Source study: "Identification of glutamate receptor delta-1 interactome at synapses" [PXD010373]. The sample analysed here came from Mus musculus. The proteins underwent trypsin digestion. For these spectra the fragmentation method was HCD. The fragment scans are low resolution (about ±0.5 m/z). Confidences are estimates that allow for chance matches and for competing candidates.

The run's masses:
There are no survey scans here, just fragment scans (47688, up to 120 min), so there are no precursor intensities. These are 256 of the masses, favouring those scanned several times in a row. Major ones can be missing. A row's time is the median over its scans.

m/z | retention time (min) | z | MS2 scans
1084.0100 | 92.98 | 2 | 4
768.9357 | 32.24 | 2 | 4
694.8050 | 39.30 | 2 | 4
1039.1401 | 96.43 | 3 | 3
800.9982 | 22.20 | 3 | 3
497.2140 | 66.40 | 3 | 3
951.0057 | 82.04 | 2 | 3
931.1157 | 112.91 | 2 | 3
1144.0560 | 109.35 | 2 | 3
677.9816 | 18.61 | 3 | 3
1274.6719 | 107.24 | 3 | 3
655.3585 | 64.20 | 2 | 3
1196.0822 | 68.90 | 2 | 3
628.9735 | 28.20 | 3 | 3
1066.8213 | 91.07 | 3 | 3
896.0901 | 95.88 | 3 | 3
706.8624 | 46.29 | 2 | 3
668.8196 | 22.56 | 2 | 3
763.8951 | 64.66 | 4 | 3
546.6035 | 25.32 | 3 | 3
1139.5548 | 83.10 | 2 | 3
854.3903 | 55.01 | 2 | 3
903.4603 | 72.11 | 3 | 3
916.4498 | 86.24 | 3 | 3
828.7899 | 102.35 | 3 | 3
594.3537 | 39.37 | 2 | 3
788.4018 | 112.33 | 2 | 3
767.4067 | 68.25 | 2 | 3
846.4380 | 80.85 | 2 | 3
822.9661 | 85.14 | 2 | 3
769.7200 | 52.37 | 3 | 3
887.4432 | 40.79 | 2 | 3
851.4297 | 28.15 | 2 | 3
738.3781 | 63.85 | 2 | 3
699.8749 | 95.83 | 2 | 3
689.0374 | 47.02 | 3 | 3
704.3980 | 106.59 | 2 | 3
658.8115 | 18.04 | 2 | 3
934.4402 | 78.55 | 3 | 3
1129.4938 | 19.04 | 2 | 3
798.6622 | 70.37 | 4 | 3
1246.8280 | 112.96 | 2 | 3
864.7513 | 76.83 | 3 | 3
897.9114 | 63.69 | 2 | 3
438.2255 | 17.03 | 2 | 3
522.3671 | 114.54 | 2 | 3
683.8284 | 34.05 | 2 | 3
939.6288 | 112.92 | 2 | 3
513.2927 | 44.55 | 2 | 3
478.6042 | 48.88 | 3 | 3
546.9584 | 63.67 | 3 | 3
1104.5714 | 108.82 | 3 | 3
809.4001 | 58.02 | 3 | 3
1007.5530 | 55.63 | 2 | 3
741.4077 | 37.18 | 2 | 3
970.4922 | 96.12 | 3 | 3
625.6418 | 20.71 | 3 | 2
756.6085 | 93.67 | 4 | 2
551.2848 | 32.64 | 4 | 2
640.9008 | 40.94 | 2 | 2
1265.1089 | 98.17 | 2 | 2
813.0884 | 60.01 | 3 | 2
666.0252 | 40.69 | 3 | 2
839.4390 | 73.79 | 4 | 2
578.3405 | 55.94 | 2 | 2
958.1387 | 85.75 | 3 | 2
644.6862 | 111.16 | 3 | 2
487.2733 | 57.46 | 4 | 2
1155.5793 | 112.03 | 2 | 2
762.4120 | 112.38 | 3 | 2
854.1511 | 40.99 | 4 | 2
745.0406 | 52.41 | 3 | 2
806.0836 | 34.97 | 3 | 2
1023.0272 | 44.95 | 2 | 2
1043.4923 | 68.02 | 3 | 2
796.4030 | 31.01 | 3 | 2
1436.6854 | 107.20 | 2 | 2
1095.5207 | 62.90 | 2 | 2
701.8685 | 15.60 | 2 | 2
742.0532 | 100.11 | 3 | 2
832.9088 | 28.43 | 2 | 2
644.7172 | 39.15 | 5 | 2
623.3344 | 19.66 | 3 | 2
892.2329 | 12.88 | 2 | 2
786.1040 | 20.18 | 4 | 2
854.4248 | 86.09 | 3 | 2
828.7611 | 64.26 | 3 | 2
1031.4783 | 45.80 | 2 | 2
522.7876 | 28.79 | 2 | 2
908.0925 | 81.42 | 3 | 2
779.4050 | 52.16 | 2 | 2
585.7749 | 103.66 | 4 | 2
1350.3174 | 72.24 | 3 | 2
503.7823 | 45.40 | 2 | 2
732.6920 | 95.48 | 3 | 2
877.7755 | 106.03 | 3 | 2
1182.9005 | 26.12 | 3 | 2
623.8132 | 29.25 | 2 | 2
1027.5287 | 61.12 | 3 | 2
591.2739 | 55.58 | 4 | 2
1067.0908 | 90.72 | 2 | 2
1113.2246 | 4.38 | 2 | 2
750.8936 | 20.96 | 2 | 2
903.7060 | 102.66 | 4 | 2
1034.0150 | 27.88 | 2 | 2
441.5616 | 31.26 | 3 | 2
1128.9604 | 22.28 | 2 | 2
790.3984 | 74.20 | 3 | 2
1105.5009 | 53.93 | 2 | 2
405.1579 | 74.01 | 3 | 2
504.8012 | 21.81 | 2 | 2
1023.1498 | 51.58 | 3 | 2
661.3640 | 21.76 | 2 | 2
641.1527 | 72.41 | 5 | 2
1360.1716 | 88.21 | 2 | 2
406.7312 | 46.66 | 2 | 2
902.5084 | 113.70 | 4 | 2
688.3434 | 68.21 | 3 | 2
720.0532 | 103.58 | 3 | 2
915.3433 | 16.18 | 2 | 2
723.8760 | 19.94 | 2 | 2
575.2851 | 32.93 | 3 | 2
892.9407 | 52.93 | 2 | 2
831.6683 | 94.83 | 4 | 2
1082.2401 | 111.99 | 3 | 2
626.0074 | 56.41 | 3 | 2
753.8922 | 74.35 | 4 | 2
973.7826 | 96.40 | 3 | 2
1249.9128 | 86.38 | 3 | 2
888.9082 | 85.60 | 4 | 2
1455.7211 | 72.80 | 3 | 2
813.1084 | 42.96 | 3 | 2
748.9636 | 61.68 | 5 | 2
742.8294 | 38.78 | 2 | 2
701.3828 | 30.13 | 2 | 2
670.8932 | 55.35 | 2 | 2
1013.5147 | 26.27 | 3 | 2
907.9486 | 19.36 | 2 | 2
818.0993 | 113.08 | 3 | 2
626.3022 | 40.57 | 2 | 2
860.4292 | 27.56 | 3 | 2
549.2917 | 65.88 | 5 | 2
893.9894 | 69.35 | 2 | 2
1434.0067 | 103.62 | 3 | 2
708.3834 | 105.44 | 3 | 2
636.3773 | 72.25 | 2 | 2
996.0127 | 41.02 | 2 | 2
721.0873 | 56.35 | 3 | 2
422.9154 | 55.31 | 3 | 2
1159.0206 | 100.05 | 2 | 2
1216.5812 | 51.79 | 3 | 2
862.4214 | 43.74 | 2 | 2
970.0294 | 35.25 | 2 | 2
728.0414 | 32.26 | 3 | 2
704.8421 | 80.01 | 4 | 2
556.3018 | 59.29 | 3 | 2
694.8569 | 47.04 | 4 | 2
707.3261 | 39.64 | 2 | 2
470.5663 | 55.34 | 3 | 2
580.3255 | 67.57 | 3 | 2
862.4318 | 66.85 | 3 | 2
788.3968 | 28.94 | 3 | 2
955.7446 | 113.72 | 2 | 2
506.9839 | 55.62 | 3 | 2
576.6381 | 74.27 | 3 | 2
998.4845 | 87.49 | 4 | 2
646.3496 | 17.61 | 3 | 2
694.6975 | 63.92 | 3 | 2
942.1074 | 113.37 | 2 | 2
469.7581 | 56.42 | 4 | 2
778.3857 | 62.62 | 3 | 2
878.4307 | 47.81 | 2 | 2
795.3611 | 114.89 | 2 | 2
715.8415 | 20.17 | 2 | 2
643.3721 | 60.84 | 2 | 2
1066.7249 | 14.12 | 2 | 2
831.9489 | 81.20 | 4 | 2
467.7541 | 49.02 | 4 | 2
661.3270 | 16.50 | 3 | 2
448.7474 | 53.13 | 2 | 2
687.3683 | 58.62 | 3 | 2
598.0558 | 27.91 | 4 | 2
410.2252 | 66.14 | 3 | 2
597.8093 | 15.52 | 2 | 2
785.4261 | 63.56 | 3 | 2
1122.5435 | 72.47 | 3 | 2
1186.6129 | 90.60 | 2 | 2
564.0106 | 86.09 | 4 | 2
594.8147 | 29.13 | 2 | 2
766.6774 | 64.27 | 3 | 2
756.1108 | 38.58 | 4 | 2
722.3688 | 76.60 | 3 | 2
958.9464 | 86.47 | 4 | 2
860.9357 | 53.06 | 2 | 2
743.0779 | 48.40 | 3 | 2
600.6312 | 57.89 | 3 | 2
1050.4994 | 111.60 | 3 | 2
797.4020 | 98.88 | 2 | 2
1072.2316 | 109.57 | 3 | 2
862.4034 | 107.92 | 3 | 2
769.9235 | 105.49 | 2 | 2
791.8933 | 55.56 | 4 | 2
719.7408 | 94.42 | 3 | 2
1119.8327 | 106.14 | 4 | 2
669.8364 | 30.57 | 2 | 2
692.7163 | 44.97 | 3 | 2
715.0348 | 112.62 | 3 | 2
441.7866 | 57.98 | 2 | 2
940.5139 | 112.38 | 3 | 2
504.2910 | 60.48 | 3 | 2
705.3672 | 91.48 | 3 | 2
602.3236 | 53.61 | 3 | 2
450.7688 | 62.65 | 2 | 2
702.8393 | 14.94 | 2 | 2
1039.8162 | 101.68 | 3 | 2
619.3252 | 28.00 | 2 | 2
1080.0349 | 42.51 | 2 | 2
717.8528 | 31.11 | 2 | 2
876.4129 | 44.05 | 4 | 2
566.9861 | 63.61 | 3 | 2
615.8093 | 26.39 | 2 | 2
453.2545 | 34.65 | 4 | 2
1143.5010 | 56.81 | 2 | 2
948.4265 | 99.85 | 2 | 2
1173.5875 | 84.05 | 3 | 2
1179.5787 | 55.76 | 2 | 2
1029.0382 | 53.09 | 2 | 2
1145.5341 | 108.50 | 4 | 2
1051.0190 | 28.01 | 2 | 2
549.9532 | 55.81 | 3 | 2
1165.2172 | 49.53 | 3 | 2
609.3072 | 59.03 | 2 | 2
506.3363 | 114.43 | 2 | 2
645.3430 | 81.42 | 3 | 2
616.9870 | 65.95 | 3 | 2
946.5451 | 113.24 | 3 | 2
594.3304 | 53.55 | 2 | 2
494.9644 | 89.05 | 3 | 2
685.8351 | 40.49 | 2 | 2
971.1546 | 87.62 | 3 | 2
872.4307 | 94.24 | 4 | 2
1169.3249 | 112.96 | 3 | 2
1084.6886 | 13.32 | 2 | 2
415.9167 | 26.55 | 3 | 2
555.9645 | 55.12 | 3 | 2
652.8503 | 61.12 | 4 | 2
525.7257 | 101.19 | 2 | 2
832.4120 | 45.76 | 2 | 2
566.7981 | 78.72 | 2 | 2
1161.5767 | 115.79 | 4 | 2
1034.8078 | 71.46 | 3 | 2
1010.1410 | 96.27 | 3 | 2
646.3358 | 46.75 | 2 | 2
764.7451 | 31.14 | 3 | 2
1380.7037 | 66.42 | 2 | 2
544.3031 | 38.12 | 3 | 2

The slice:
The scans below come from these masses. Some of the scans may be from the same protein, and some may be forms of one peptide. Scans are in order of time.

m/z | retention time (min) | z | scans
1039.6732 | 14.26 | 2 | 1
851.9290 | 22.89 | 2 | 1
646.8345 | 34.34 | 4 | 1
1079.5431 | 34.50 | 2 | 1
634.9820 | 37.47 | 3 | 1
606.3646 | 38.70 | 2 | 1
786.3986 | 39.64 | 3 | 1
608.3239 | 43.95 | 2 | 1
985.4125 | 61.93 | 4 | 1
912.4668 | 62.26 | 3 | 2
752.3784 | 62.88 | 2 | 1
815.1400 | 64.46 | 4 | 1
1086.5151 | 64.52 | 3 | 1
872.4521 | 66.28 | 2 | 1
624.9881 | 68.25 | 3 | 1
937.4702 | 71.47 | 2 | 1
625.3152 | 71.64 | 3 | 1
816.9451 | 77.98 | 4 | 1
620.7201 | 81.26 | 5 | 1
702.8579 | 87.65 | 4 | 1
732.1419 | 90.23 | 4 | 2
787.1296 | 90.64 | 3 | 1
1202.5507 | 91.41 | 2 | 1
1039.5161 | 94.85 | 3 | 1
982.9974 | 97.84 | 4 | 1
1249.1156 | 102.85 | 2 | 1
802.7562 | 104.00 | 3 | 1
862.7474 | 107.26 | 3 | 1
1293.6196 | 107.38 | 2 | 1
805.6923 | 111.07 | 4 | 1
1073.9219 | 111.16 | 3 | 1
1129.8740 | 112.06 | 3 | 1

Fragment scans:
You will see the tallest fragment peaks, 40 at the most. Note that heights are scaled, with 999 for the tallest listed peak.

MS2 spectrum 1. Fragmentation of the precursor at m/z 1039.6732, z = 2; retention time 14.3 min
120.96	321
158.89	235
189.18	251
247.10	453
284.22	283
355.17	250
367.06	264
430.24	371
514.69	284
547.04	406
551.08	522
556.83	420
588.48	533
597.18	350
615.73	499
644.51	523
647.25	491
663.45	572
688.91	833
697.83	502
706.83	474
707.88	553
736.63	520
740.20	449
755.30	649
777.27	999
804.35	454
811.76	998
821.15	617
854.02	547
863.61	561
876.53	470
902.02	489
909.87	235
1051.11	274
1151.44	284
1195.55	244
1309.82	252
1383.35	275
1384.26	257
Assignment: unknown

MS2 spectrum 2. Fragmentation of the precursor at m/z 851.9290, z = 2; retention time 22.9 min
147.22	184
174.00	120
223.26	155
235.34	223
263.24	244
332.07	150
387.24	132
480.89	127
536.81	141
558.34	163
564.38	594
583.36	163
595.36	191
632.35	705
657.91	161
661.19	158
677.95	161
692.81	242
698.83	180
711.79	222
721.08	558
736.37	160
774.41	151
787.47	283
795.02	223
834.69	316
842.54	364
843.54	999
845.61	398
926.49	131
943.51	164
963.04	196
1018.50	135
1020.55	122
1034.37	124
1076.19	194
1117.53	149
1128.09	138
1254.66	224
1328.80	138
Assignment: YVSVHVDNSRDLGNK, 90%
Ion assignments:
| m/z | ion |
|---|---|
| 147.22 | y1 |
| 235.34 | a2 |
| 263.24 | b2 |
| 332.07 | b3-H2O |
| 558.34 | a5 |
| 721.08 | y13^2 |
| 842.54 | precursor-H2O^2 |
| 1018.50 | y9 |
| 1117.53 | y10 |
| 1254.66 | y11 or b11-H2O |

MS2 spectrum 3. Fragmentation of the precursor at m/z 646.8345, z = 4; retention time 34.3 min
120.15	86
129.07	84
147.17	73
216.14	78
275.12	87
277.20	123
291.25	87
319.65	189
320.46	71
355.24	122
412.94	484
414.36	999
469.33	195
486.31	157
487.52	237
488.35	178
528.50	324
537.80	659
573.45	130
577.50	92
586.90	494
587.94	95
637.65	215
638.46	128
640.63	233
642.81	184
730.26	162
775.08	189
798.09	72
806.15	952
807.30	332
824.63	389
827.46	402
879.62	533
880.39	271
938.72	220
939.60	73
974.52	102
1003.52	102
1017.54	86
Assignment: ARTDHGADIVSRPPHFPGGPSLGSR, 99%
Ion assignments:
| m/z | ion |
|---|---|
| 120.15 | immonium F |
| 291.25 | b5^2 |
| 319.65 | b6^2 or y3 |
| 355.24 | b7^2 |
| 412.94 | b8^2 |
| 414.36 | y9^2 or y4-H2O |
| 469.33 | b9^2 |
| 537.80 | b15^3 |
| 586.90 | b16^3 |
| 640.63 | b12^2 |
| 642.81 | precursor-H2O^4 |
| 775.08 | y15^2 |
| 806.15 | b15^2 |
| 824.63 | y16^2 or b8 |
| 827.46 | y9 |
| 879.62 | b16^2 |
| 938.72 | y18^2 |

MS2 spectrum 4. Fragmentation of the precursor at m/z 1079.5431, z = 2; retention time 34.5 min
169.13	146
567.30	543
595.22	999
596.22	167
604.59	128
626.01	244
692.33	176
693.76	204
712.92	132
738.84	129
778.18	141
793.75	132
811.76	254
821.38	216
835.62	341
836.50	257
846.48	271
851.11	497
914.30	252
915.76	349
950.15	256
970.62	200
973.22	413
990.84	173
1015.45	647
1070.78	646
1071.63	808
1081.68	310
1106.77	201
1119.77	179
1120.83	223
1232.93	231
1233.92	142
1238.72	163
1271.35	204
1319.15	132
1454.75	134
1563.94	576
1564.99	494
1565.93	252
Assignment: VNDEHPAYLASDEITTVRK, 99%
Ion assignments:
| m/z | ion |
|---|---|
| 567.30 | a5 |
| 595.22 | b5 |
| 596.22 | b5+i |
| 604.59 | y5 |
| 692.33 | b6 |
| 778.18 | b14^2 |
| 846.48 | y7 |
| 851.11 | y15^2 |
| 915.76 | y16^2 |
| 973.22 | y17^2 |
| 1070.78 | precursor-H2O^2 |
| 1119.77 | y10 |
| 1232.93 | y11 |
| 1233.92 | y11+i |
| 1563.94 | y14 |
| 1564.99 | y14+i |

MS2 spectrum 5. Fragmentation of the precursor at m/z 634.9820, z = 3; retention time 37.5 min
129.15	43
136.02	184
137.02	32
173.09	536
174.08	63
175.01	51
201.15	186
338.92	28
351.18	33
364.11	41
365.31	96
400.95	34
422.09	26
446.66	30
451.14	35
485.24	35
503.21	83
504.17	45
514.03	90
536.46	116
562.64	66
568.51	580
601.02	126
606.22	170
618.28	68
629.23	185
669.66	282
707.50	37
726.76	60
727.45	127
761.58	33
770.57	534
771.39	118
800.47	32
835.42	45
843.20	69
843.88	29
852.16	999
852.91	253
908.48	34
Assignment: SLYSDHELRALDEAQR, 99%
Ion assignments:
| m/z | ion |
|---|---|
| 136.02 | immonium Y |
| 173.09 | a2 |
| 201.15 | b2 |
| 364.11 | b3 |
| 446.66 | y11^3 |
| 451.14 | b4 |
| 503.21 | y4 |
| 514.03 | y13^3 |
| 536.46 | y9^2 |
| 568.51 | y14^3 |
| 601.02 | y10^2 |
| 606.22 | y15^3 |
| 618.28 | y5 |
| 629.23 | precursor-H2O^3 |
| 669.66 | y11^2 |
| 726.76 | y12^2 |
| 770.57 | y13^2 |
| 852.16 | y14^2 |
| 908.48 | y15^2 |

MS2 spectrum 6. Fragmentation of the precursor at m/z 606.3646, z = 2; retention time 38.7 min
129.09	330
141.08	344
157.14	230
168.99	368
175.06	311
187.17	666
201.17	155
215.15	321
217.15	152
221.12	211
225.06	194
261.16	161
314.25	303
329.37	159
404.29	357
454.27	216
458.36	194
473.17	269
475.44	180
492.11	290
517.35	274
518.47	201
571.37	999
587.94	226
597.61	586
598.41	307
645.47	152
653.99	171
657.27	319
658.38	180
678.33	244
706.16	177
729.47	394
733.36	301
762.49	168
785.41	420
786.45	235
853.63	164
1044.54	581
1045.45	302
Assignment: RLTSLPANALR, 80%
Ion assignments:
| m/z | ion |
|---|---|
| 129.09 | a1 |
| 157.14 | y1-H2O |
| 175.06 | y1 |
| 458.36 | b4 |
| 473.17 | y4 |
| 571.37 | b5 |
| 597.61 | precursor-H2O^2 |
| 853.63 | b8 |

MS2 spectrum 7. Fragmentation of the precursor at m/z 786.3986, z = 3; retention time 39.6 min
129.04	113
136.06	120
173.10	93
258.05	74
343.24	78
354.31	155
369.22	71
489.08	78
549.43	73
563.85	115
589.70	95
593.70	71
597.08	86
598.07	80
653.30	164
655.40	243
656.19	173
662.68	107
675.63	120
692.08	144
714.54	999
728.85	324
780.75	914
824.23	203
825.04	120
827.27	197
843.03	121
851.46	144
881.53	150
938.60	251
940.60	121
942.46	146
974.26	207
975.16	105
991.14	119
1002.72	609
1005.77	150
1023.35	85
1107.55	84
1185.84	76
Assignment: TDHGADIVSRPPHFPGGPSLGSR, 90%
Ion assignments:
| m/z | ion |
|---|---|
| 597.08 | b6 |
| 653.30 | y13^2 |
| 692.08 | b7-H2O or b13^2 |
| 714.54 | y21^3 |
| 728.85 | b22^3 |
| 824.23 | y16^2 |
| 827.27 | y9 |
| 843.03 | b16^2 |
| 938.60 | y18^2 |
| 974.26 | y10 or y19^2 |
| 1002.72 | y20^2 |

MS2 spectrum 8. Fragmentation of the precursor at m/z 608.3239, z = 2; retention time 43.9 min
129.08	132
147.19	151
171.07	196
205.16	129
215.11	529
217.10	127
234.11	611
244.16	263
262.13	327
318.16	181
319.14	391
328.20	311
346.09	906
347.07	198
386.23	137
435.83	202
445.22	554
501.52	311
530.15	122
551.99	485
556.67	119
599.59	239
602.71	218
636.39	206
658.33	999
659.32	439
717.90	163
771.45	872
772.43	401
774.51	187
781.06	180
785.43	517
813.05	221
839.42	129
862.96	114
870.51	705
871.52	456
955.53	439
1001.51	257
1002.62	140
Assignment: [Acetyl]-ATMVLPREEK, 99%
Ion assignments:
| m/z | ion |
|---|---|
| 129.08 | y1-H2O |
| 147.19 | y1 |
| 215.11 | b2 |
| 318.16 | a3 |
| 328.20 | b3-H2O |
| 346.09 | b3 |
| 386.23 | y6^2 |
| 435.83 | y7^2 |
| 445.22 | b4 |
| 501.52 | y8^2 |
| 551.99 | y9^2 |
| 599.59 | precursor-H2O^2 |
| 658.33 | y5 |
| 659.32 | y5+i |
| 771.45 | y6 |
| 772.43 | y6+i |
| 870.51 | y7 |
| 871.52 | y7+i |
| 1001.51 | y8 |
| 1002.62 | y8+i |

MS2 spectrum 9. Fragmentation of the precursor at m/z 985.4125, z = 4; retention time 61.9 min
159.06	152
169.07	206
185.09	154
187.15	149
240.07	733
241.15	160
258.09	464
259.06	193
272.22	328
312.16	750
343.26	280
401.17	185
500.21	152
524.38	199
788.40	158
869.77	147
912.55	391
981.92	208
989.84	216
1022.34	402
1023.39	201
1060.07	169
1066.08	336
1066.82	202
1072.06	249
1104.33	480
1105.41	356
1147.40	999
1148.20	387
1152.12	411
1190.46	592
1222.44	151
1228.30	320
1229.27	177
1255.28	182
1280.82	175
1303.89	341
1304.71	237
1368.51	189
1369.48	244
Assignment: VSALEEDMDDVESSEEEEEEDEKLERVPS[Phospho]PDHR, 85%
Ion assignments:
| m/z | ion |
|---|---|
| 159.06 | a2 |
| 169.07 | b2-H2O |
| 187.15 | b2 |
| 240.07 | b3-H2O |
| 258.09 | b3 |
| 312.16 | y2 |
| 343.26 | a4 |
| 500.21 | b5 |
| 524.38 | y4 |
| 788.40 | y6 |
| 869.77 | y21^3 |
| 912.55 | y22^3 |
| 1022.34 | y25^3 |
| 1066.08 | y26^3 |
| 1104.33 | y27^3 |
| 1147.40 | y28^3 |
| 1152.12 | y18^2 |
| 1228.30 | y30^3 |
| 1280.82 | y32^3 |
| 1303.89 | y21^2 |
| 1368.51 | y22^2 or y23-H3PO4^2 |

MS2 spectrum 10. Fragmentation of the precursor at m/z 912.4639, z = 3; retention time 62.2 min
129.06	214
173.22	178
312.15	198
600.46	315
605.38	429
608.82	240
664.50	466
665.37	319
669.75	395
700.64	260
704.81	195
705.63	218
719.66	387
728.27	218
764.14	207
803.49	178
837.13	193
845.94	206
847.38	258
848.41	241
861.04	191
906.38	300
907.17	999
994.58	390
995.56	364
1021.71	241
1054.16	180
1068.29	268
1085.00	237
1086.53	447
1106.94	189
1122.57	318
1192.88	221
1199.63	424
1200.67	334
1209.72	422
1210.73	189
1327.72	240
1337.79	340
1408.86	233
Assignment: LSELDDRADALQAGASQFETSAAKLK, 90%
Ion assignments:
| m/z | ion |
|---|---|
| 129.06 | y1-H2O |
| 173.22 | a2 |
| 312.15 | b3-H2O |
| 600.46 | b11^2 |
| 605.38 | y11^2 |
| 664.50 | b12^2 |
| 669.75 | y13^2 |
| 704.81 | y14^2 |
| 728.27 | b14^2 |
| 764.14 | b15^2 |
| 845.94 | y24^3 |
| 847.38 | y8 |
| 861.04 | y17^2 |
| 906.38 | precursor-H2O^3 |
| 994.58 | y9 |
| 1086.53 | b10 |
| 1122.57 | y10 |
| 1199.63 | b11 |
| 1200.67 | b11+i |
| 1209.72 | y11 |
| 1210.73 | y11+i |
| 1327.72 | b12 |
| 1337.79 | y13 |
| 1408.86 | y14 |

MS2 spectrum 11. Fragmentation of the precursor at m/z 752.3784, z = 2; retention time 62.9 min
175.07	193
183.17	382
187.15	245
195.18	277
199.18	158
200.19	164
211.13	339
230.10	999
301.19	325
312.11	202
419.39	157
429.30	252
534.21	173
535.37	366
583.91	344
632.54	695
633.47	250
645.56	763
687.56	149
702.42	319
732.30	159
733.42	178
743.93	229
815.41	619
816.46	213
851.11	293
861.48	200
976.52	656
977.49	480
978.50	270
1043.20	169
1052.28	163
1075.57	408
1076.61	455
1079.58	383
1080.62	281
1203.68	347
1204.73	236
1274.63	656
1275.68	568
Assignment: TQAQVDEVVDIMR, 99%
Ion assignments:
| m/z | ion |
|---|---|
| 175.07 | y1 |
| 230.10 | b2 |
| 301.19 | b3 |
| 419.39 | y3 |
| 429.30 | b4 |
| 534.21 | y4 |
| 732.30 | y6 |
| 861.48 | y7 |
| 976.52 | y8 |
| 977.49 | y8+i |
| 1075.57 | y9 |
| 1203.68 | y10 |
| 1204.73 | y10+i |
| 1274.63 | y11 |
| 1275.68 | y11+i |

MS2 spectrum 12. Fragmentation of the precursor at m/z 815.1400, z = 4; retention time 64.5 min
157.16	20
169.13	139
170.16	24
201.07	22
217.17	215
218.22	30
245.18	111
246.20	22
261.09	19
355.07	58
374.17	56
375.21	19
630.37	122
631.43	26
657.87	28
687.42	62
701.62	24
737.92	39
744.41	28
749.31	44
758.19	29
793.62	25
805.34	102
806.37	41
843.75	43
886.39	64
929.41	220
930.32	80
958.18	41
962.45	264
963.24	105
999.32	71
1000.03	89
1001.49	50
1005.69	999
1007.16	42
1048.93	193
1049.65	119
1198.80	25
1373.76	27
Assignment: LMEVEQDQRITAEEAISHEWISGNAASDK, 99%
Ion assignments:
| m/z | ion |
|---|---|
| 217.17 | a2 |
| 245.18 | b2 |
| 374.17 | b3 |
| 375.21 | b3+i |
| 657.87 | y12^2 |
| 701.62 | y13^2 |
| 749.31 | y8 |
| 758.19 | y14^2 |
| 793.62 | y15^2 |
| 805.34 | y22^3 |
| 843.75 | y23^3 |
| 886.39 | y24^3 |
| 929.41 | y25^3 or b16^2 |
| 958.18 | y18^2 |
| 962.45 | y26^3 |
| 1048.93 | y28^3 |

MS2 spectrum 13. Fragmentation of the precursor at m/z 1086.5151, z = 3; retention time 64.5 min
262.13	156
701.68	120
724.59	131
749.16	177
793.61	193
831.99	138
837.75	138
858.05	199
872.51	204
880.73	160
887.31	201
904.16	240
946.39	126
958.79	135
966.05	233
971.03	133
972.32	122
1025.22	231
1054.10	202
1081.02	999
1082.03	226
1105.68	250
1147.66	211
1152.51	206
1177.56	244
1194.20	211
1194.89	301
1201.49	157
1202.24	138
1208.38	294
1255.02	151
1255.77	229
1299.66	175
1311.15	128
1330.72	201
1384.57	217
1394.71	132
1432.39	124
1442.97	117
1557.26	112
Assignment: LMEVEQDQRITAEEAISHEWISGNAASDK, 90%
Ion assignments:
| m/z | ion |
|---|---|
| 262.13 | y2 |
| 749.16 | y8 or y14-H2O^2 |
| 793.61 | y15^2 |
| 858.05 | y16^2 |
| 872.51 | b15^2 |
| 972.32 | b17^2 |
| 1105.68 | b19^2 |
| 1177.56 | y11 |
| 1255.02 | b21^2 |
| 1442.97 | y26^2 |

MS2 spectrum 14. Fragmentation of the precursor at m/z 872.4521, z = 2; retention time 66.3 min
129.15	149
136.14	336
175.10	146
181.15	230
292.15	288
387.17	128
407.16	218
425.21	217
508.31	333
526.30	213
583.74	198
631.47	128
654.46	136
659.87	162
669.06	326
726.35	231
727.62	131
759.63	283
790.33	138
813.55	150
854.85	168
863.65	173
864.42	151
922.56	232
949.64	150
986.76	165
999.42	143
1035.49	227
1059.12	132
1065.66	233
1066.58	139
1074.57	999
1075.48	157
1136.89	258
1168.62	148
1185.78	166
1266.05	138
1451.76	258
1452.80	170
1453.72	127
Assignment: YQDAETLYKEILTR at M+1, 99%
Ion assignments:
| m/z | ion |
|---|---|
| 175.10 | y1 |
| 292.15 | b2 |
| 407.16 | b3 |
| 631.47 | y5 |
| 659.87 | y11-H2O^2 |
| 669.06 | y11^2 |
| 726.35 | y12^2 |
| 759.63 | y6 |
| 922.56 | y7 |
| 1035.49 | y8 |
| 1451.76 | y12 |
| 1452.80 | y12+i |

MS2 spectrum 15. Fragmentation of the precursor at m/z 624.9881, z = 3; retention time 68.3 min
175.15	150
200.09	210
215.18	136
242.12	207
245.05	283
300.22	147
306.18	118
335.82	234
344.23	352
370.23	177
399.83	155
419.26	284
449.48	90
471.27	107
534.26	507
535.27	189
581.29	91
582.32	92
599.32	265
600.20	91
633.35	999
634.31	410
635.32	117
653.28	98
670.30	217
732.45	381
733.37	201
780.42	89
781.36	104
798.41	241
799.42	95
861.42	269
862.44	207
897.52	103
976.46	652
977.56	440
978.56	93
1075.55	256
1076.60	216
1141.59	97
Compared with scan 11, the neutral mass is about 369.20 Da heavier. Shared peaks include scan 11's y1, y3, y4, y6, y7, y8 and y9. Moved by the same mass: that scan's b2 to 599.32 (b5 here), b4 to 798.41 (b7 here).
Assignment: LQQTQAQVDEVVDIMR, 99%
Ion assignments:
| m/z | ion |
|---|---|
| 175.15 | y1 |
| 242.12 | b2 |
| 306.18 | y2 |
| 335.82 | b6^2 |
| 370.23 | b3 |
| 399.83 | b7^2 |
| 419.26 | y3 |
| 449.48 | b8^2 |
| 471.27 | b4 |
| 534.26 | y4 |
| 535.27 | y4+i |
| 581.29 | b5-H2O |
| 582.32 | b5-NH3 |
| 599.32 | b5 |
| 600.20 | b5+i |
| 633.35 | y5 |
| 634.31 | y5+i |
| 653.28 | b6-NH3 |
| 670.30 | b6 or b12^2 |
| 732.45 | y6 |
| 733.37 | y6+i |
| 780.42 | b7-H2O |
| 781.36 | b7-NH3 |
| 798.41 | b7 |
| 799.42 | b7+i |
| 861.42 | y7 |
| 897.52 | b8 |
| 976.46 | y8 |
| 977.56 | y8+i |
| 1075.55 | y9 |
| 1076.60 | y9+i |
| 1141.59 | b10 |

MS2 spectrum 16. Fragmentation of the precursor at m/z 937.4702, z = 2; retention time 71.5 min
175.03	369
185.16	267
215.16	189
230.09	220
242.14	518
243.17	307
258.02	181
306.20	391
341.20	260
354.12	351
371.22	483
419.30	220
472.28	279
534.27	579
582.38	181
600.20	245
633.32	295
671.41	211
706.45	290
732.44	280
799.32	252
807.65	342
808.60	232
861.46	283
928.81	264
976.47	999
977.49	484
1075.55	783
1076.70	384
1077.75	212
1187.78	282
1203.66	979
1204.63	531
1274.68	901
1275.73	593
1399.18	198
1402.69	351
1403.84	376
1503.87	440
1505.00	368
Relative to scan 15, this peptide measures about 0.98 Da heavier. The peaks in common include that scan's y2, y3, y4, y5, y6, y7, y8 and y9.
Assignment: LQ[Deamidated]QTQAQVDEVVDIMR, 65%; LQQ[Deamidated]TQAQVDEVVDIMR, 35%
The peaks do not settle the modification site.
Ion assignments for the leading candidate:
| m/z | ion |
|---|---|
| 175.03 | y1 |
| 215.16 | a2 |
| 306.20 | y2 |
| 354.12 | b3-NH3 |
| 371.22 | b3 |
| 419.30 | y3 |
| 472.28 | b4 |
| 534.27 | y4 |
| 582.38 | b5-H2O |
| 600.20 | b5 |
| 633.32 | y5 |
| 671.41 | b6 |
| 732.44 | y6 |
| 799.32 | b7 |
| 861.46 | y7 |
| 928.81 | precursor-H2O^2 |
| 976.47 | y8 |
| 977.49 | y8+i |
| 1075.55 | y9 |
| 1076.70 | y9+i |
| 1203.66 | y10 |
| 1204.63 | y10+i |
| 1274.68 | y11 |
| 1275.73 | y11+i |
| 1402.69 | y12 |
| 1403.84 | y12+i |
| 1503.87 | y13 |
| 1505.00 | y13+i |

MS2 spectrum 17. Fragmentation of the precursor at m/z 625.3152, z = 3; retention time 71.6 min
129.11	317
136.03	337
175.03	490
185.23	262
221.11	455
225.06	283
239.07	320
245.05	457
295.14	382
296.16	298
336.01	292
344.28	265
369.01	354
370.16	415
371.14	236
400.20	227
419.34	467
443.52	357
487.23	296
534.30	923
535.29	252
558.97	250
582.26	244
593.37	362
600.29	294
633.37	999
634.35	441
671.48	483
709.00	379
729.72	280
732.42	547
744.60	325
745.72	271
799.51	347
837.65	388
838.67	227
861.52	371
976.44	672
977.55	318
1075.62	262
Assignment: LQQ[Deamidated]TQAQVDEVVDIMR, 40%; LQQTQ[Deamidated]AQVDEVVDIMR, 35%; LQ[Deamidated]QTQAQVDEVVDIMR, 20%
The peaks do not settle the modification site.
Ion assignments for the leading candidate:
| m/z | ion |
|---|---|
| 175.03 | y1 |
| 225.06 | b2-NH3 |
| 400.20 | b7^2 |
| 419.34 | y3 |
| 534.30 | y4 |
| 535.29 | y4+i |
| 582.26 | b5-H2O |
| 600.29 | b5 |
| 633.37 | y5 |
| 634.35 | y5+i |
| 732.42 | y6 |
| 799.51 | b7 |
| 861.52 | y7 |
| 976.44 | y8 |
| 977.55 | y8+i |
| 1075.62 | y9 |

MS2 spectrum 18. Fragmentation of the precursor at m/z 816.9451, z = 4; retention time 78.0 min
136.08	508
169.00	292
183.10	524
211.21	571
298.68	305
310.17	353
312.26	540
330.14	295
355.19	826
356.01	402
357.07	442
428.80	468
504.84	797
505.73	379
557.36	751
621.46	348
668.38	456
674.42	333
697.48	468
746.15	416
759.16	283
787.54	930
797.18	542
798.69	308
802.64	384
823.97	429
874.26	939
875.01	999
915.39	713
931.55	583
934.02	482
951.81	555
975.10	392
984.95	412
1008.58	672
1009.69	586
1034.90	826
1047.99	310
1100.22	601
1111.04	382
Assignment: no confident match

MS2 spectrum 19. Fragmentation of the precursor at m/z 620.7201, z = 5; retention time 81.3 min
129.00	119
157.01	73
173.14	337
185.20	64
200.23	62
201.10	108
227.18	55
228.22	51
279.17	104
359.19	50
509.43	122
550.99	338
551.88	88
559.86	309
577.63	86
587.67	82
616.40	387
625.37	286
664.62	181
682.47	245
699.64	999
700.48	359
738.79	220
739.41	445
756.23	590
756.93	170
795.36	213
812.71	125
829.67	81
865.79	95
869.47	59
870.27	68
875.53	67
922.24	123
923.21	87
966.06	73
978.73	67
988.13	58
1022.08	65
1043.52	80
Assignment: TSGHDHPDVATMLNILALVYRDQNKYK, 90%
Ion assignments:
| m/z | ion |
|---|---|
| 129.00 | y1-H2O |
| 509.43 | b10^2 |
| 559.86 | b11^2 |
| 625.37 | b12^2 |
| 699.64 | y11^2 |
| 738.79 | b14^2 |
| 756.23 | y12^2 |
| 795.36 | y6 |
| 812.71 | y13^2 |
| 869.47 | y14^2 |

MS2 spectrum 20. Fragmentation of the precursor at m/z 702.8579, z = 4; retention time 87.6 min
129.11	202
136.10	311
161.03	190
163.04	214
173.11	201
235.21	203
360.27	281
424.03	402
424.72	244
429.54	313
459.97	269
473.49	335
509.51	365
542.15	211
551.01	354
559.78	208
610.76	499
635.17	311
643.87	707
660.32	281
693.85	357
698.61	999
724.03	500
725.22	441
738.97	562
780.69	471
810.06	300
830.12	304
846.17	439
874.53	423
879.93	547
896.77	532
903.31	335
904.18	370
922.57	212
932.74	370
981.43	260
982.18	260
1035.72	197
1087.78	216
Relative to scan 19, this peptide measures about 291.16 Da lighter. Shared peaks include that scan's b10^2, b11^2 and b14^2. Moved by the same mass, divided by the ion's charge: scan 19's y14^2 to 724.03 (y12^2 here).
Assignment: TSGHDHPDVATMLNILALVYRDQNK, 99%
Ion assignments:
| m/z | ion |
|---|---|
| 129.11 | y1-H2O |
| 136.10 | immonium Y |
| 161.03 | a2 |
| 424.03 | b8^2 |
| 509.51 | b10^2 |
| 559.78 | b11^2 |
| 635.17 | b6 |
| 660.32 | y5 |
| 698.61 | precursor-H2O^4 |
| 724.03 | y12^2 |
| 738.97 | b14^2 |
| 780.69 | y13^2 |
| 846.17 | y14^2 |
| 874.53 | y23^3 |
| 896.77 | y15^2 |
| 903.31 | y24^3 |
| 922.57 | y7 |
| 981.43 | y17^2 |
| 1035.72 | y8 |
| 1087.78 | y19^2 |

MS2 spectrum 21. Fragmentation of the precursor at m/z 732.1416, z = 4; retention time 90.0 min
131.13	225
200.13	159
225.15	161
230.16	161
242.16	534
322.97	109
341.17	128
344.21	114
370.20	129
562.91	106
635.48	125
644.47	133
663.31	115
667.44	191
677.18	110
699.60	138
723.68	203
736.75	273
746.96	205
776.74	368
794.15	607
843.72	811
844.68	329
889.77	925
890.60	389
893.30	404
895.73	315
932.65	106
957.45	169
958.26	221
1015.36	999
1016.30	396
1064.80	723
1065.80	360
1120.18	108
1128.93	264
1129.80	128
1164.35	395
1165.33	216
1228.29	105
Assignment: LQQTQAQVDEVVDIMRVNVDKVLER, 99%
Ion assignments:
| m/z | ion |
|---|---|
| 225.15 | b2-NH3 |
| 242.16 | b2 |
| 322.97 | y5^2 |
| 370.20 | b3 |
| 562.91 | y14^3 |
| 644.47 | y5 |
| 677.18 | y17^3 |
| 736.75 | y12^2 |
| 776.74 | y20^3 |
| 794.15 | y13^2 |
| 843.72 | y14^2 |
| 893.30 | y15^2 |
| 895.73 | y23^3 |
| 957.45 | y16^2 |
| 1015.36 | y17^2 |
| 1064.80 | y18^2 |
| 1128.93 | y19^2 |
| 1164.35 | y20^2 |
| 1228.29 | y21^2 |

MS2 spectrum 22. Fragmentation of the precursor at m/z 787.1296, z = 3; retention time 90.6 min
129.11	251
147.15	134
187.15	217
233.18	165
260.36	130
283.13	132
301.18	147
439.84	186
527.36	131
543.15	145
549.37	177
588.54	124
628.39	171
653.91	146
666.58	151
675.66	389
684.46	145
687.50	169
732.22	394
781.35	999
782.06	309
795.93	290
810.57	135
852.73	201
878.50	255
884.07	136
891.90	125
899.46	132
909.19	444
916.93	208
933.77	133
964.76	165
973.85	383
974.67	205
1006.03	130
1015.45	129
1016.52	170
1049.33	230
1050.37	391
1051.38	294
Assignment: EGNLELLKIPNFLHLTPVAIK, 99%
Ion assignments:
| m/z | ion |
|---|---|
| 129.11 | y1-H2O |
| 147.15 | y1 |
| 187.15 | b2 |
| 260.36 | y2 |
| 283.13 | b3-H2O |
| 301.18 | b3 |
| 439.84 | y8^2 |
| 527.36 | y5 |
| 543.15 | b5 |
| 628.39 | y6 |
| 666.58 | y12-H2O^2 |
| 675.66 | y12^2 |
| 687.50 | y18^3 |
| 732.22 | y13^2 |
| 781.35 | precursor-H2O^3 |
| 795.93 | y14^2 |
| 852.73 | y15^2 |
| 878.50 | y8 |
| 909.19 | y16^2 |
| 916.93 | b16^2 |
| 964.76 | y17-H2O^2 |
| 973.85 | y17^2 |
| 1015.45 | b18^2 |
| 1050.37 | b19^2 |

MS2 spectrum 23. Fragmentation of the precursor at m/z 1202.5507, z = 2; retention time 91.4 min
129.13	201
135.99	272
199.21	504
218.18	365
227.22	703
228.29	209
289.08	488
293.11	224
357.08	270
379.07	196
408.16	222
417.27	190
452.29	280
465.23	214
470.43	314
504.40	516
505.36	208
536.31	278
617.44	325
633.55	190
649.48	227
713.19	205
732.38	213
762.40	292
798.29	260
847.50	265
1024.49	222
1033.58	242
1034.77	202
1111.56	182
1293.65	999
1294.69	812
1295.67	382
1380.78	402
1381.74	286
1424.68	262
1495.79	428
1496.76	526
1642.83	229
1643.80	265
Assignment: ILAGDYEFDSPYWDDISQAAK, 99%
Ion assignments:
| m/z | ion |
|---|---|
| 129.13 | y1-H2O |
| 199.21 | a2 |
| 218.18 | y2 |
| 227.22 | b2 |
| 289.08 | y3 |
| 417.27 | y4 |
| 452.29 | b5-H2O |
| 470.43 | b5 |
| 504.40 | y5 |
| 505.36 | y5+i |
| 617.44 | y6 |
| 633.55 | b6 |
| 732.38 | y7 |
| 762.40 | b7 |
| 847.50 | y8 |
| 1024.49 | b9 |
| 1033.58 | y9 |
| 1034.77 | y9+i |
| 1111.56 | b10 |
| 1293.65 | y11 |
| 1294.69 | y11+i |
| 1380.78 | y12 |
| 1381.74 | y12+i |
| 1495.79 | y13 |
| 1642.83 | y14 |
| 1643.80 | y14+i |

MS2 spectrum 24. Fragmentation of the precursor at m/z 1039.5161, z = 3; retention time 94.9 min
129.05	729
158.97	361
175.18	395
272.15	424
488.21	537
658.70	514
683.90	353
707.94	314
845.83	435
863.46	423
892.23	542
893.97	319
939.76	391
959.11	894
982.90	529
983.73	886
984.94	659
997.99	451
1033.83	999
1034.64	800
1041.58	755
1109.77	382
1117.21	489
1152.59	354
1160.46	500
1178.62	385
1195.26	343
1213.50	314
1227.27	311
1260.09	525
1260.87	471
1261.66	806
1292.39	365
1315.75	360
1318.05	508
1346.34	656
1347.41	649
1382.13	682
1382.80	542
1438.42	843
Assignment: KILAGDYEFDSPYWDDISQAAKDLVTR, 90%
Ion assignments:
| m/z | ion |
|---|---|
| 158.97 | immonium W |
| 175.18 | y1 |
| 488.21 | y4 |
| 939.76 | y16^2 |
| 982.90 | y17^2 |
| 1033.83 | precursor-H2O^3 |
| 1152.59 | b10 |
| 1178.62 | y20^2 |
| 1260.09 | y21^2 |
| 1318.05 | y22^2 |
| 1346.34 | y23^2 |
| 1382.13 | y24^2 |
| 1438.42 | y25^2 |

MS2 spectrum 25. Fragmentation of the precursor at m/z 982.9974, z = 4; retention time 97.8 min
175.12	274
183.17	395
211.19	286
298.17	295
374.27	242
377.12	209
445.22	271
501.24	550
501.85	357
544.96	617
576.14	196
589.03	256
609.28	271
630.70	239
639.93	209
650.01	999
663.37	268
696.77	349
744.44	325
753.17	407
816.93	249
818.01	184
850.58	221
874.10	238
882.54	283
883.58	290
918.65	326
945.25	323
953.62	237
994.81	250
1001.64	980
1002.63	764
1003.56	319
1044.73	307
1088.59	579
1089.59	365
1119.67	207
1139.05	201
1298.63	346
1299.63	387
Assignment: QTIAHQQQQLTNLQMAAVTM[Oxidation]GFGDPLSPLQSMAAQR at M+2, 70%; QTIAHQQQQLTNLQM[Oxidation]AAVTMGFGDPLSPLQSMAAQR at M+2, 15%
The peaks do not settle the modification site.
Ion assignments for the leading candidate:
| m/z | ion |
|---|---|
| 175.12 | y1 |
| 374.27 | y3 |
| 445.22 | y4 |
| 501.24 | y9^2 |
| 544.96 | y10^2 |
| 589.03 | b10^2 |
| 650.01 | y12^2 |
| 663.37 | y6 |
| 696.77 | b12^2 |
| 753.17 | b13^2 |
| 816.93 | b14^2 |
| 882.54 | b15^2 |
| 953.62 | b17^2 or y18-NH3^2 |
| 1001.64 | y9 |
| 1002.63 | y9+i |
| 1044.73 | b19-H2O^2 |
| 1088.59 | y10 |
| 1089.59 | y10+i |
| 1139.05 | y22-H2O^2 |
| 1298.63 | y12 |

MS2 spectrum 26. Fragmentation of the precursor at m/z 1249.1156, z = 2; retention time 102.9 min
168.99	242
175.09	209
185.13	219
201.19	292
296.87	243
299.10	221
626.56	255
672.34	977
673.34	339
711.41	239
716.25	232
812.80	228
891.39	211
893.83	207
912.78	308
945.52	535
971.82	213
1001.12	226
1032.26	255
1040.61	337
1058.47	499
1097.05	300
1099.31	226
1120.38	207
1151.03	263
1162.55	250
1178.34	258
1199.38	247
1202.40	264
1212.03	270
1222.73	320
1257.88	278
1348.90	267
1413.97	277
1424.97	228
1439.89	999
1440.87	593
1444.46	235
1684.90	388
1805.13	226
Assignment: LGDQDVWMLPQVEWQPGETLR, 60%
Ion assignments:
| m/z | ion |
|---|---|
| 175.09 | y1 |
| 672.34 | y6 |
| 673.34 | y6+i |
| 711.41 | y12-H2O^2 |
| 945.52 | b8 |
| 1040.61 | b9-H2O |
| 1058.47 | b9 |
| 1439.89 | y12 |
| 1440.87 | y12+i |

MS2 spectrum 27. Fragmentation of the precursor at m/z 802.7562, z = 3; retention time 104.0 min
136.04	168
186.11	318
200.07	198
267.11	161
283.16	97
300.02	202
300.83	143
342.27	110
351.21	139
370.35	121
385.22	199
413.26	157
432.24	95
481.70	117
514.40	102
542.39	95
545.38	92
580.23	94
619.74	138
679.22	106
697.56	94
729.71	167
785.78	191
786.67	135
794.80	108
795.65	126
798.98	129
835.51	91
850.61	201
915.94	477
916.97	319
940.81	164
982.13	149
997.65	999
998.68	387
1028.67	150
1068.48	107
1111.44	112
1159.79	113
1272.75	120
Assignment: ANNLYMELNALMLQLELKER, 99%
Ion assignments:
| m/z | ion |
|---|---|
| 136.04 | immonium Y |
| 186.11 | b2 |
| 283.16 | b3-NH3 |
| 300.02 | b3 |
| 385.22 | a4 |
| 413.26 | b4 |
| 432.24 | y3 |
| 545.38 | y4 |
| 729.71 | y12^2 |
| 850.61 | y14^2 |
| 915.94 | y15^2 |
| 997.65 | y16^2 |
| 1028.67 | y8 |
| 1111.44 | y18^2 |
| 1159.79 | y9 or y19-NH3^2 |
| 1272.75 | y10 |

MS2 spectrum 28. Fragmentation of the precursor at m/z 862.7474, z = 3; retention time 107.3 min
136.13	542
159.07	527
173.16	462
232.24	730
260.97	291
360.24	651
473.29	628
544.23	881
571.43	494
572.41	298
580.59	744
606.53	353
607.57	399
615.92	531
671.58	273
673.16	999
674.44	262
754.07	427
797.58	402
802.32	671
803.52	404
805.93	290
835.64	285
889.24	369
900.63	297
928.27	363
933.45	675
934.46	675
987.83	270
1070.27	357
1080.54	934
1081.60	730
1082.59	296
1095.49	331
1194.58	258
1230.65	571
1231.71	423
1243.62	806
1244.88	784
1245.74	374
Assignment: SISDKQQWDAAIYFMEEALQGR, 99%
Ion assignments:
| m/z | ion |
|---|---|
| 136.13 | immonium Y |
| 159.07 | immonium W |
| 173.16 | a2 |
| 232.24 | y2 |
| 360.24 | y3 |
| 473.29 | y4 |
| 544.23 | y5 |
| 615.92 | b11^2 |
| 754.07 | b13^2 |
| 802.32 | y7 |
| 803.52 | y7+i |
| 900.63 | y15^2 |
| 933.45 | y8 |
| 1080.54 | y9 |
| 1081.60 | y9+i |
| 1230.65 | b11 |
| 1231.71 | b11+i |
| 1243.62 | y10 |

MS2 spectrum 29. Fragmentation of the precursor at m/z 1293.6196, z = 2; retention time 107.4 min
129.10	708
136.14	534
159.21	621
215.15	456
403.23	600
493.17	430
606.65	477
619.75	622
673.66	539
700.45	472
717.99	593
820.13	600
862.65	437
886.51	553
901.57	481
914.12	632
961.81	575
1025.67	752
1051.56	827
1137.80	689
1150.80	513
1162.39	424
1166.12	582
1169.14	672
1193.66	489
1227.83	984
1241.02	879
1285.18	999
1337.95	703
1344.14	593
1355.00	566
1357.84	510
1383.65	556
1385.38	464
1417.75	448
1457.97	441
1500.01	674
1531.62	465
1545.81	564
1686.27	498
Assignment: SISDKQQWDAAIYFMEEALQGR, 55%; VDPPM[Oxidation]GEEGNHKRHPVVAGGSGEGR at M+1, 10%
Another sequence also explains some of the peaks.
Ion assignments for the leading candidate:
| m/z | ion |
|---|---|
| 136.14 | immonium Y |
| 159.21 | immonium W |
| 403.23 | b4 |
| 673.66 | y6 |
| 1193.66 | y20^2 |

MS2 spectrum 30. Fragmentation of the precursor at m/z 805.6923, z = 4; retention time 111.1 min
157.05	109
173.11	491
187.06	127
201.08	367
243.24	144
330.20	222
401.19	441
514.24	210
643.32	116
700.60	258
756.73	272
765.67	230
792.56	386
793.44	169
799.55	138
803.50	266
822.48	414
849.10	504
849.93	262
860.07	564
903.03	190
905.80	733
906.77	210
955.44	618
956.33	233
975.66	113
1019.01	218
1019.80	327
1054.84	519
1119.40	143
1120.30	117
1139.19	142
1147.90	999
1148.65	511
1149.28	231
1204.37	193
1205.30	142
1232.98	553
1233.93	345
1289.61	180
Assignment: SLEAIELGLGEAQVILALSSHLGAVESEKQK, 99%
Ion assignments:
| m/z | ion |
|---|---|
| 173.11 | a2 |
| 201.08 | b2 |
| 330.20 | b3 |
| 401.19 | b4 |
| 514.24 | b5 |
| 643.32 | b6 |
| 700.60 | y13^2 |
| 765.67 | y22^3 |
| 792.56 | y15^2 |
| 803.50 | y23^3 |
| 822.48 | y24^3 |
| 849.10 | y16^2 |
| 860.07 | y25^3 |
| 903.03 | y26^3 |
| 905.80 | y17^2 |
| 955.44 | y18^2 |
| 975.66 | y9 |
| 1019.01 | y19^2 |
| 1054.84 | y20^2 |
| 1119.40 | y21^2 |
| 1147.90 | y22^2 |
| 1204.37 | y23^2 |
| 1232.98 | y24^2 |
| 1289.61 | y25^2 |

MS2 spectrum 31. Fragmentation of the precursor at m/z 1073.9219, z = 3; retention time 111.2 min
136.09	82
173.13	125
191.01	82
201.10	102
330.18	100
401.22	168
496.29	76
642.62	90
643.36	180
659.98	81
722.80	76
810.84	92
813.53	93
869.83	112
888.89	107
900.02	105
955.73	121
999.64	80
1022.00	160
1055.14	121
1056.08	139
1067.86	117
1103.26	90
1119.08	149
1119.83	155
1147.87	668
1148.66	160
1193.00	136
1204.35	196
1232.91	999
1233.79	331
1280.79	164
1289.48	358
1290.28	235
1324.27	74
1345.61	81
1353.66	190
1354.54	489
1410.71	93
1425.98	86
Same neutral mass as scan 30, in a different charge state and at about the same time. Shared peaks include that scan's b3, b4, b6, y21^2, y22^2, y23^2, y24^2 and y25^2.
Assignment: SLEAIELGLGEAQVILALSSHLGAVESEKQK, 90%
Ion assignments:
| m/z | ion |
|---|---|
| 173.13 | a2 |
| 201.10 | b2 |
| 330.18 | b3 |
| 401.22 | b4 |
| 496.29 | b5-H2O |
| 643.36 | b6 |
| 813.53 | b8 |
| 1119.08 | y21^2 |
| 1147.87 | y22^2 |
| 1204.35 | y23^2 |
| 1232.91 | y24^2 |
| 1289.48 | y25^2 |
| 1353.66 | y26^2 |
| 1410.71 | b14 |

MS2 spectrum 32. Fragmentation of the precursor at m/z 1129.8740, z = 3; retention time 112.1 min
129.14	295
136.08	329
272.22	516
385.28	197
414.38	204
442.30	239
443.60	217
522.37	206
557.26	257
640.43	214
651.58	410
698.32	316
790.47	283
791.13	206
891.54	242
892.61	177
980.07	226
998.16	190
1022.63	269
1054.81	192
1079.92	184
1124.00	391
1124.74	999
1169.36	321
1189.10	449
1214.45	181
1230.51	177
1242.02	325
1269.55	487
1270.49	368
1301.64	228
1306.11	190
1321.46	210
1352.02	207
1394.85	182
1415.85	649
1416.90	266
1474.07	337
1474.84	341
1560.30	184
Assignment: KSLIDMYSEVLDVLSDYDASYNTQDHLPR, 99%
Ion assignments:
| m/z | ion |
|---|---|
| 136.08 | immonium Y |
| 272.22 | y2 |
| 385.28 | y3 |
| 414.38 | a4 |
| 442.30 | b4 |
| 522.37 | y4 |
| 557.26 | b5 |
| 640.43 | b11^2 |
| 651.58 | y11^2 |
| 698.32 | b12^2 |
| 790.47 | y13^2 |
| 891.54 | y15^2 |
| 1054.81 | y18^2 |
| 1079.92 | b19^2 |
| 1124.00 | precursor-H2O^3 |
| 1230.51 | y10 |
| 1269.55 | y22^2 |
| 1301.64 | y11 |
| 1394.85 | b12 |
| 1415.85 | y24^2 |
| 1474.07 | y25^2 |

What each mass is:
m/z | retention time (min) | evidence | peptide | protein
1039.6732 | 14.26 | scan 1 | unlabelled | -
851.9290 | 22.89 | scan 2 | YVSVHVDNSRDLGNK | Mycbp2
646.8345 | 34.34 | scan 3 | ARTDHGADIVSRPPHFPGGPSLGSR | Map4
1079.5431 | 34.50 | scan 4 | VNDEHPAYLASDEITTVRK | Opa1
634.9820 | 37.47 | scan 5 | SLYSDHELRALDEAQR | Mrpl46
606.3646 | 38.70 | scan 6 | RLTSLPANALR (uncertain) | Birc6, if the peptide is right
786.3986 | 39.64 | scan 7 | TDHGADIVSRPPHFPGGPSLGSR | Map4
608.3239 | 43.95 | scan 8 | [Acetyl]-ATMVLPREEK | Klc2
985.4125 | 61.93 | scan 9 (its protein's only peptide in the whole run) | VSALEEDMDDVESSEEEEEEDEKLERVPS[Phospho]PDHR | Prpf38a (rests on one peptide)
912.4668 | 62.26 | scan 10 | LSELDDRADALQAGASQFETSAAKLK | Vamp2 (or a close relative)
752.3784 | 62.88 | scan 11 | TQAQVDEVVDIMR | Vamp2
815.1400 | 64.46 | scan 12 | LMEVEQDQRITAEEAISHEWISGNAASDK | Camkv
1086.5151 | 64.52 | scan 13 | LMEVEQDQRITAEEAISHEWISGNAASDK | Camkv
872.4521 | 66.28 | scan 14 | YQDAETLYKEILTR at M+1 | Klc2
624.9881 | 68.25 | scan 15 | LQQTQAQVDEVVDIMR | Vamp2
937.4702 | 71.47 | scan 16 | LQ[Deamidated]QTQAQVDEVVDIMR (site uncertain) | Vamp2
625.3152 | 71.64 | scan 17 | LQQ[Deamidated]TQAQVDEVVDIMR (site uncertain) | Vamp2
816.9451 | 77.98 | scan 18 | unlabelled | -
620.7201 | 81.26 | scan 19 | TSGHDHPDVATMLNILALVYRDQNKYK | Klc2 (or a close relative)
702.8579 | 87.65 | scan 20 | TSGHDHPDVATMLNILALVYRDQNK | Klc2 (or a close relative)
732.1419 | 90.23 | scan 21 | LQQTQAQVDEVVDIMRVNVDKVLER | Vamp2
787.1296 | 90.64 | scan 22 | EGNLELLKIPNFLHLTPVAIK | Mrps35
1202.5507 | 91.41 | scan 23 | ILAGDYEFDSPYWDDISQAAK | Camkv
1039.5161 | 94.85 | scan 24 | KILAGDYEFDSPYWDDISQAAKDLVTR | Camkv
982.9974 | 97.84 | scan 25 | QTIAHQQQQLTNLQMAAVTM[Oxidation]GFGDPLSPLQSMAAQR at M+2 (site uncertain) | Puf60
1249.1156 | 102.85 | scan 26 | LGDQDVWMLPQVEWQPGETLR (uncertain) | Mrpl46, if the peptide is right
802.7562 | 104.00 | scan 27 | ANNLYMELNALMLQLELKER | Map3k12
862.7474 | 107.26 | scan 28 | SISDKQQWDAAIYFMEEALQGR | Opa1
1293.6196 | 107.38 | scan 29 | SISDKQQWDAAIYFMEEALQGR (uncertain) | Opa1, if the peptide is right
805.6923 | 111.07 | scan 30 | SLEAIELGLGEAQVILALSSHLGAVESEKQK | Klc2
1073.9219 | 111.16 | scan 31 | SLEAIELGLGEAQVILALSSHLGAVESEKQK | Klc2
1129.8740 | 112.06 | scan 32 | KSLIDMYSEVLDVLSDYDASYNTQDHLPR | Opa1

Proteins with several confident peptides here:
- Scans 3 and 7: 2 peptides of Microtubule-associated protein (Map4, A0A0G2JG35). These scans cover residues 256-280 of its 290 residues.
- Scans 4, 28 and 32: 3 peptides of Dynamin-like GTPase OPA1, mitochondrial (Opa1, P58281). These scans cover residues 262-290, 734-755 and 801-819 of its 960 residues. Scan 29 may belong here too.
- Scans 8, 14, 19, 20, 30 and 31: 5 peptides of Kinesin light chain 2 (Klc2, O88448). These scans cover residues 2-11, 64-94, 230-256 and 381-394 of its 599 residues. 2 of the peptides could also come from a close relative.
- Scans 10, 11, 15, 16, 17 and 21: 4 peptides of Vesicle-associated membrane protein 2 (Vamp2, P63044). These scans cover residues 32-56 and 60-85 of its 116 residues. 1 of the peptides could also come from a close relative.
- Scans 12, 13, 23 and 24: 3 peptides of CaM kinase-like vesicle-associated protein (Camkv, Q3UHL1). These scans cover residues 239-294 of its 512 residues.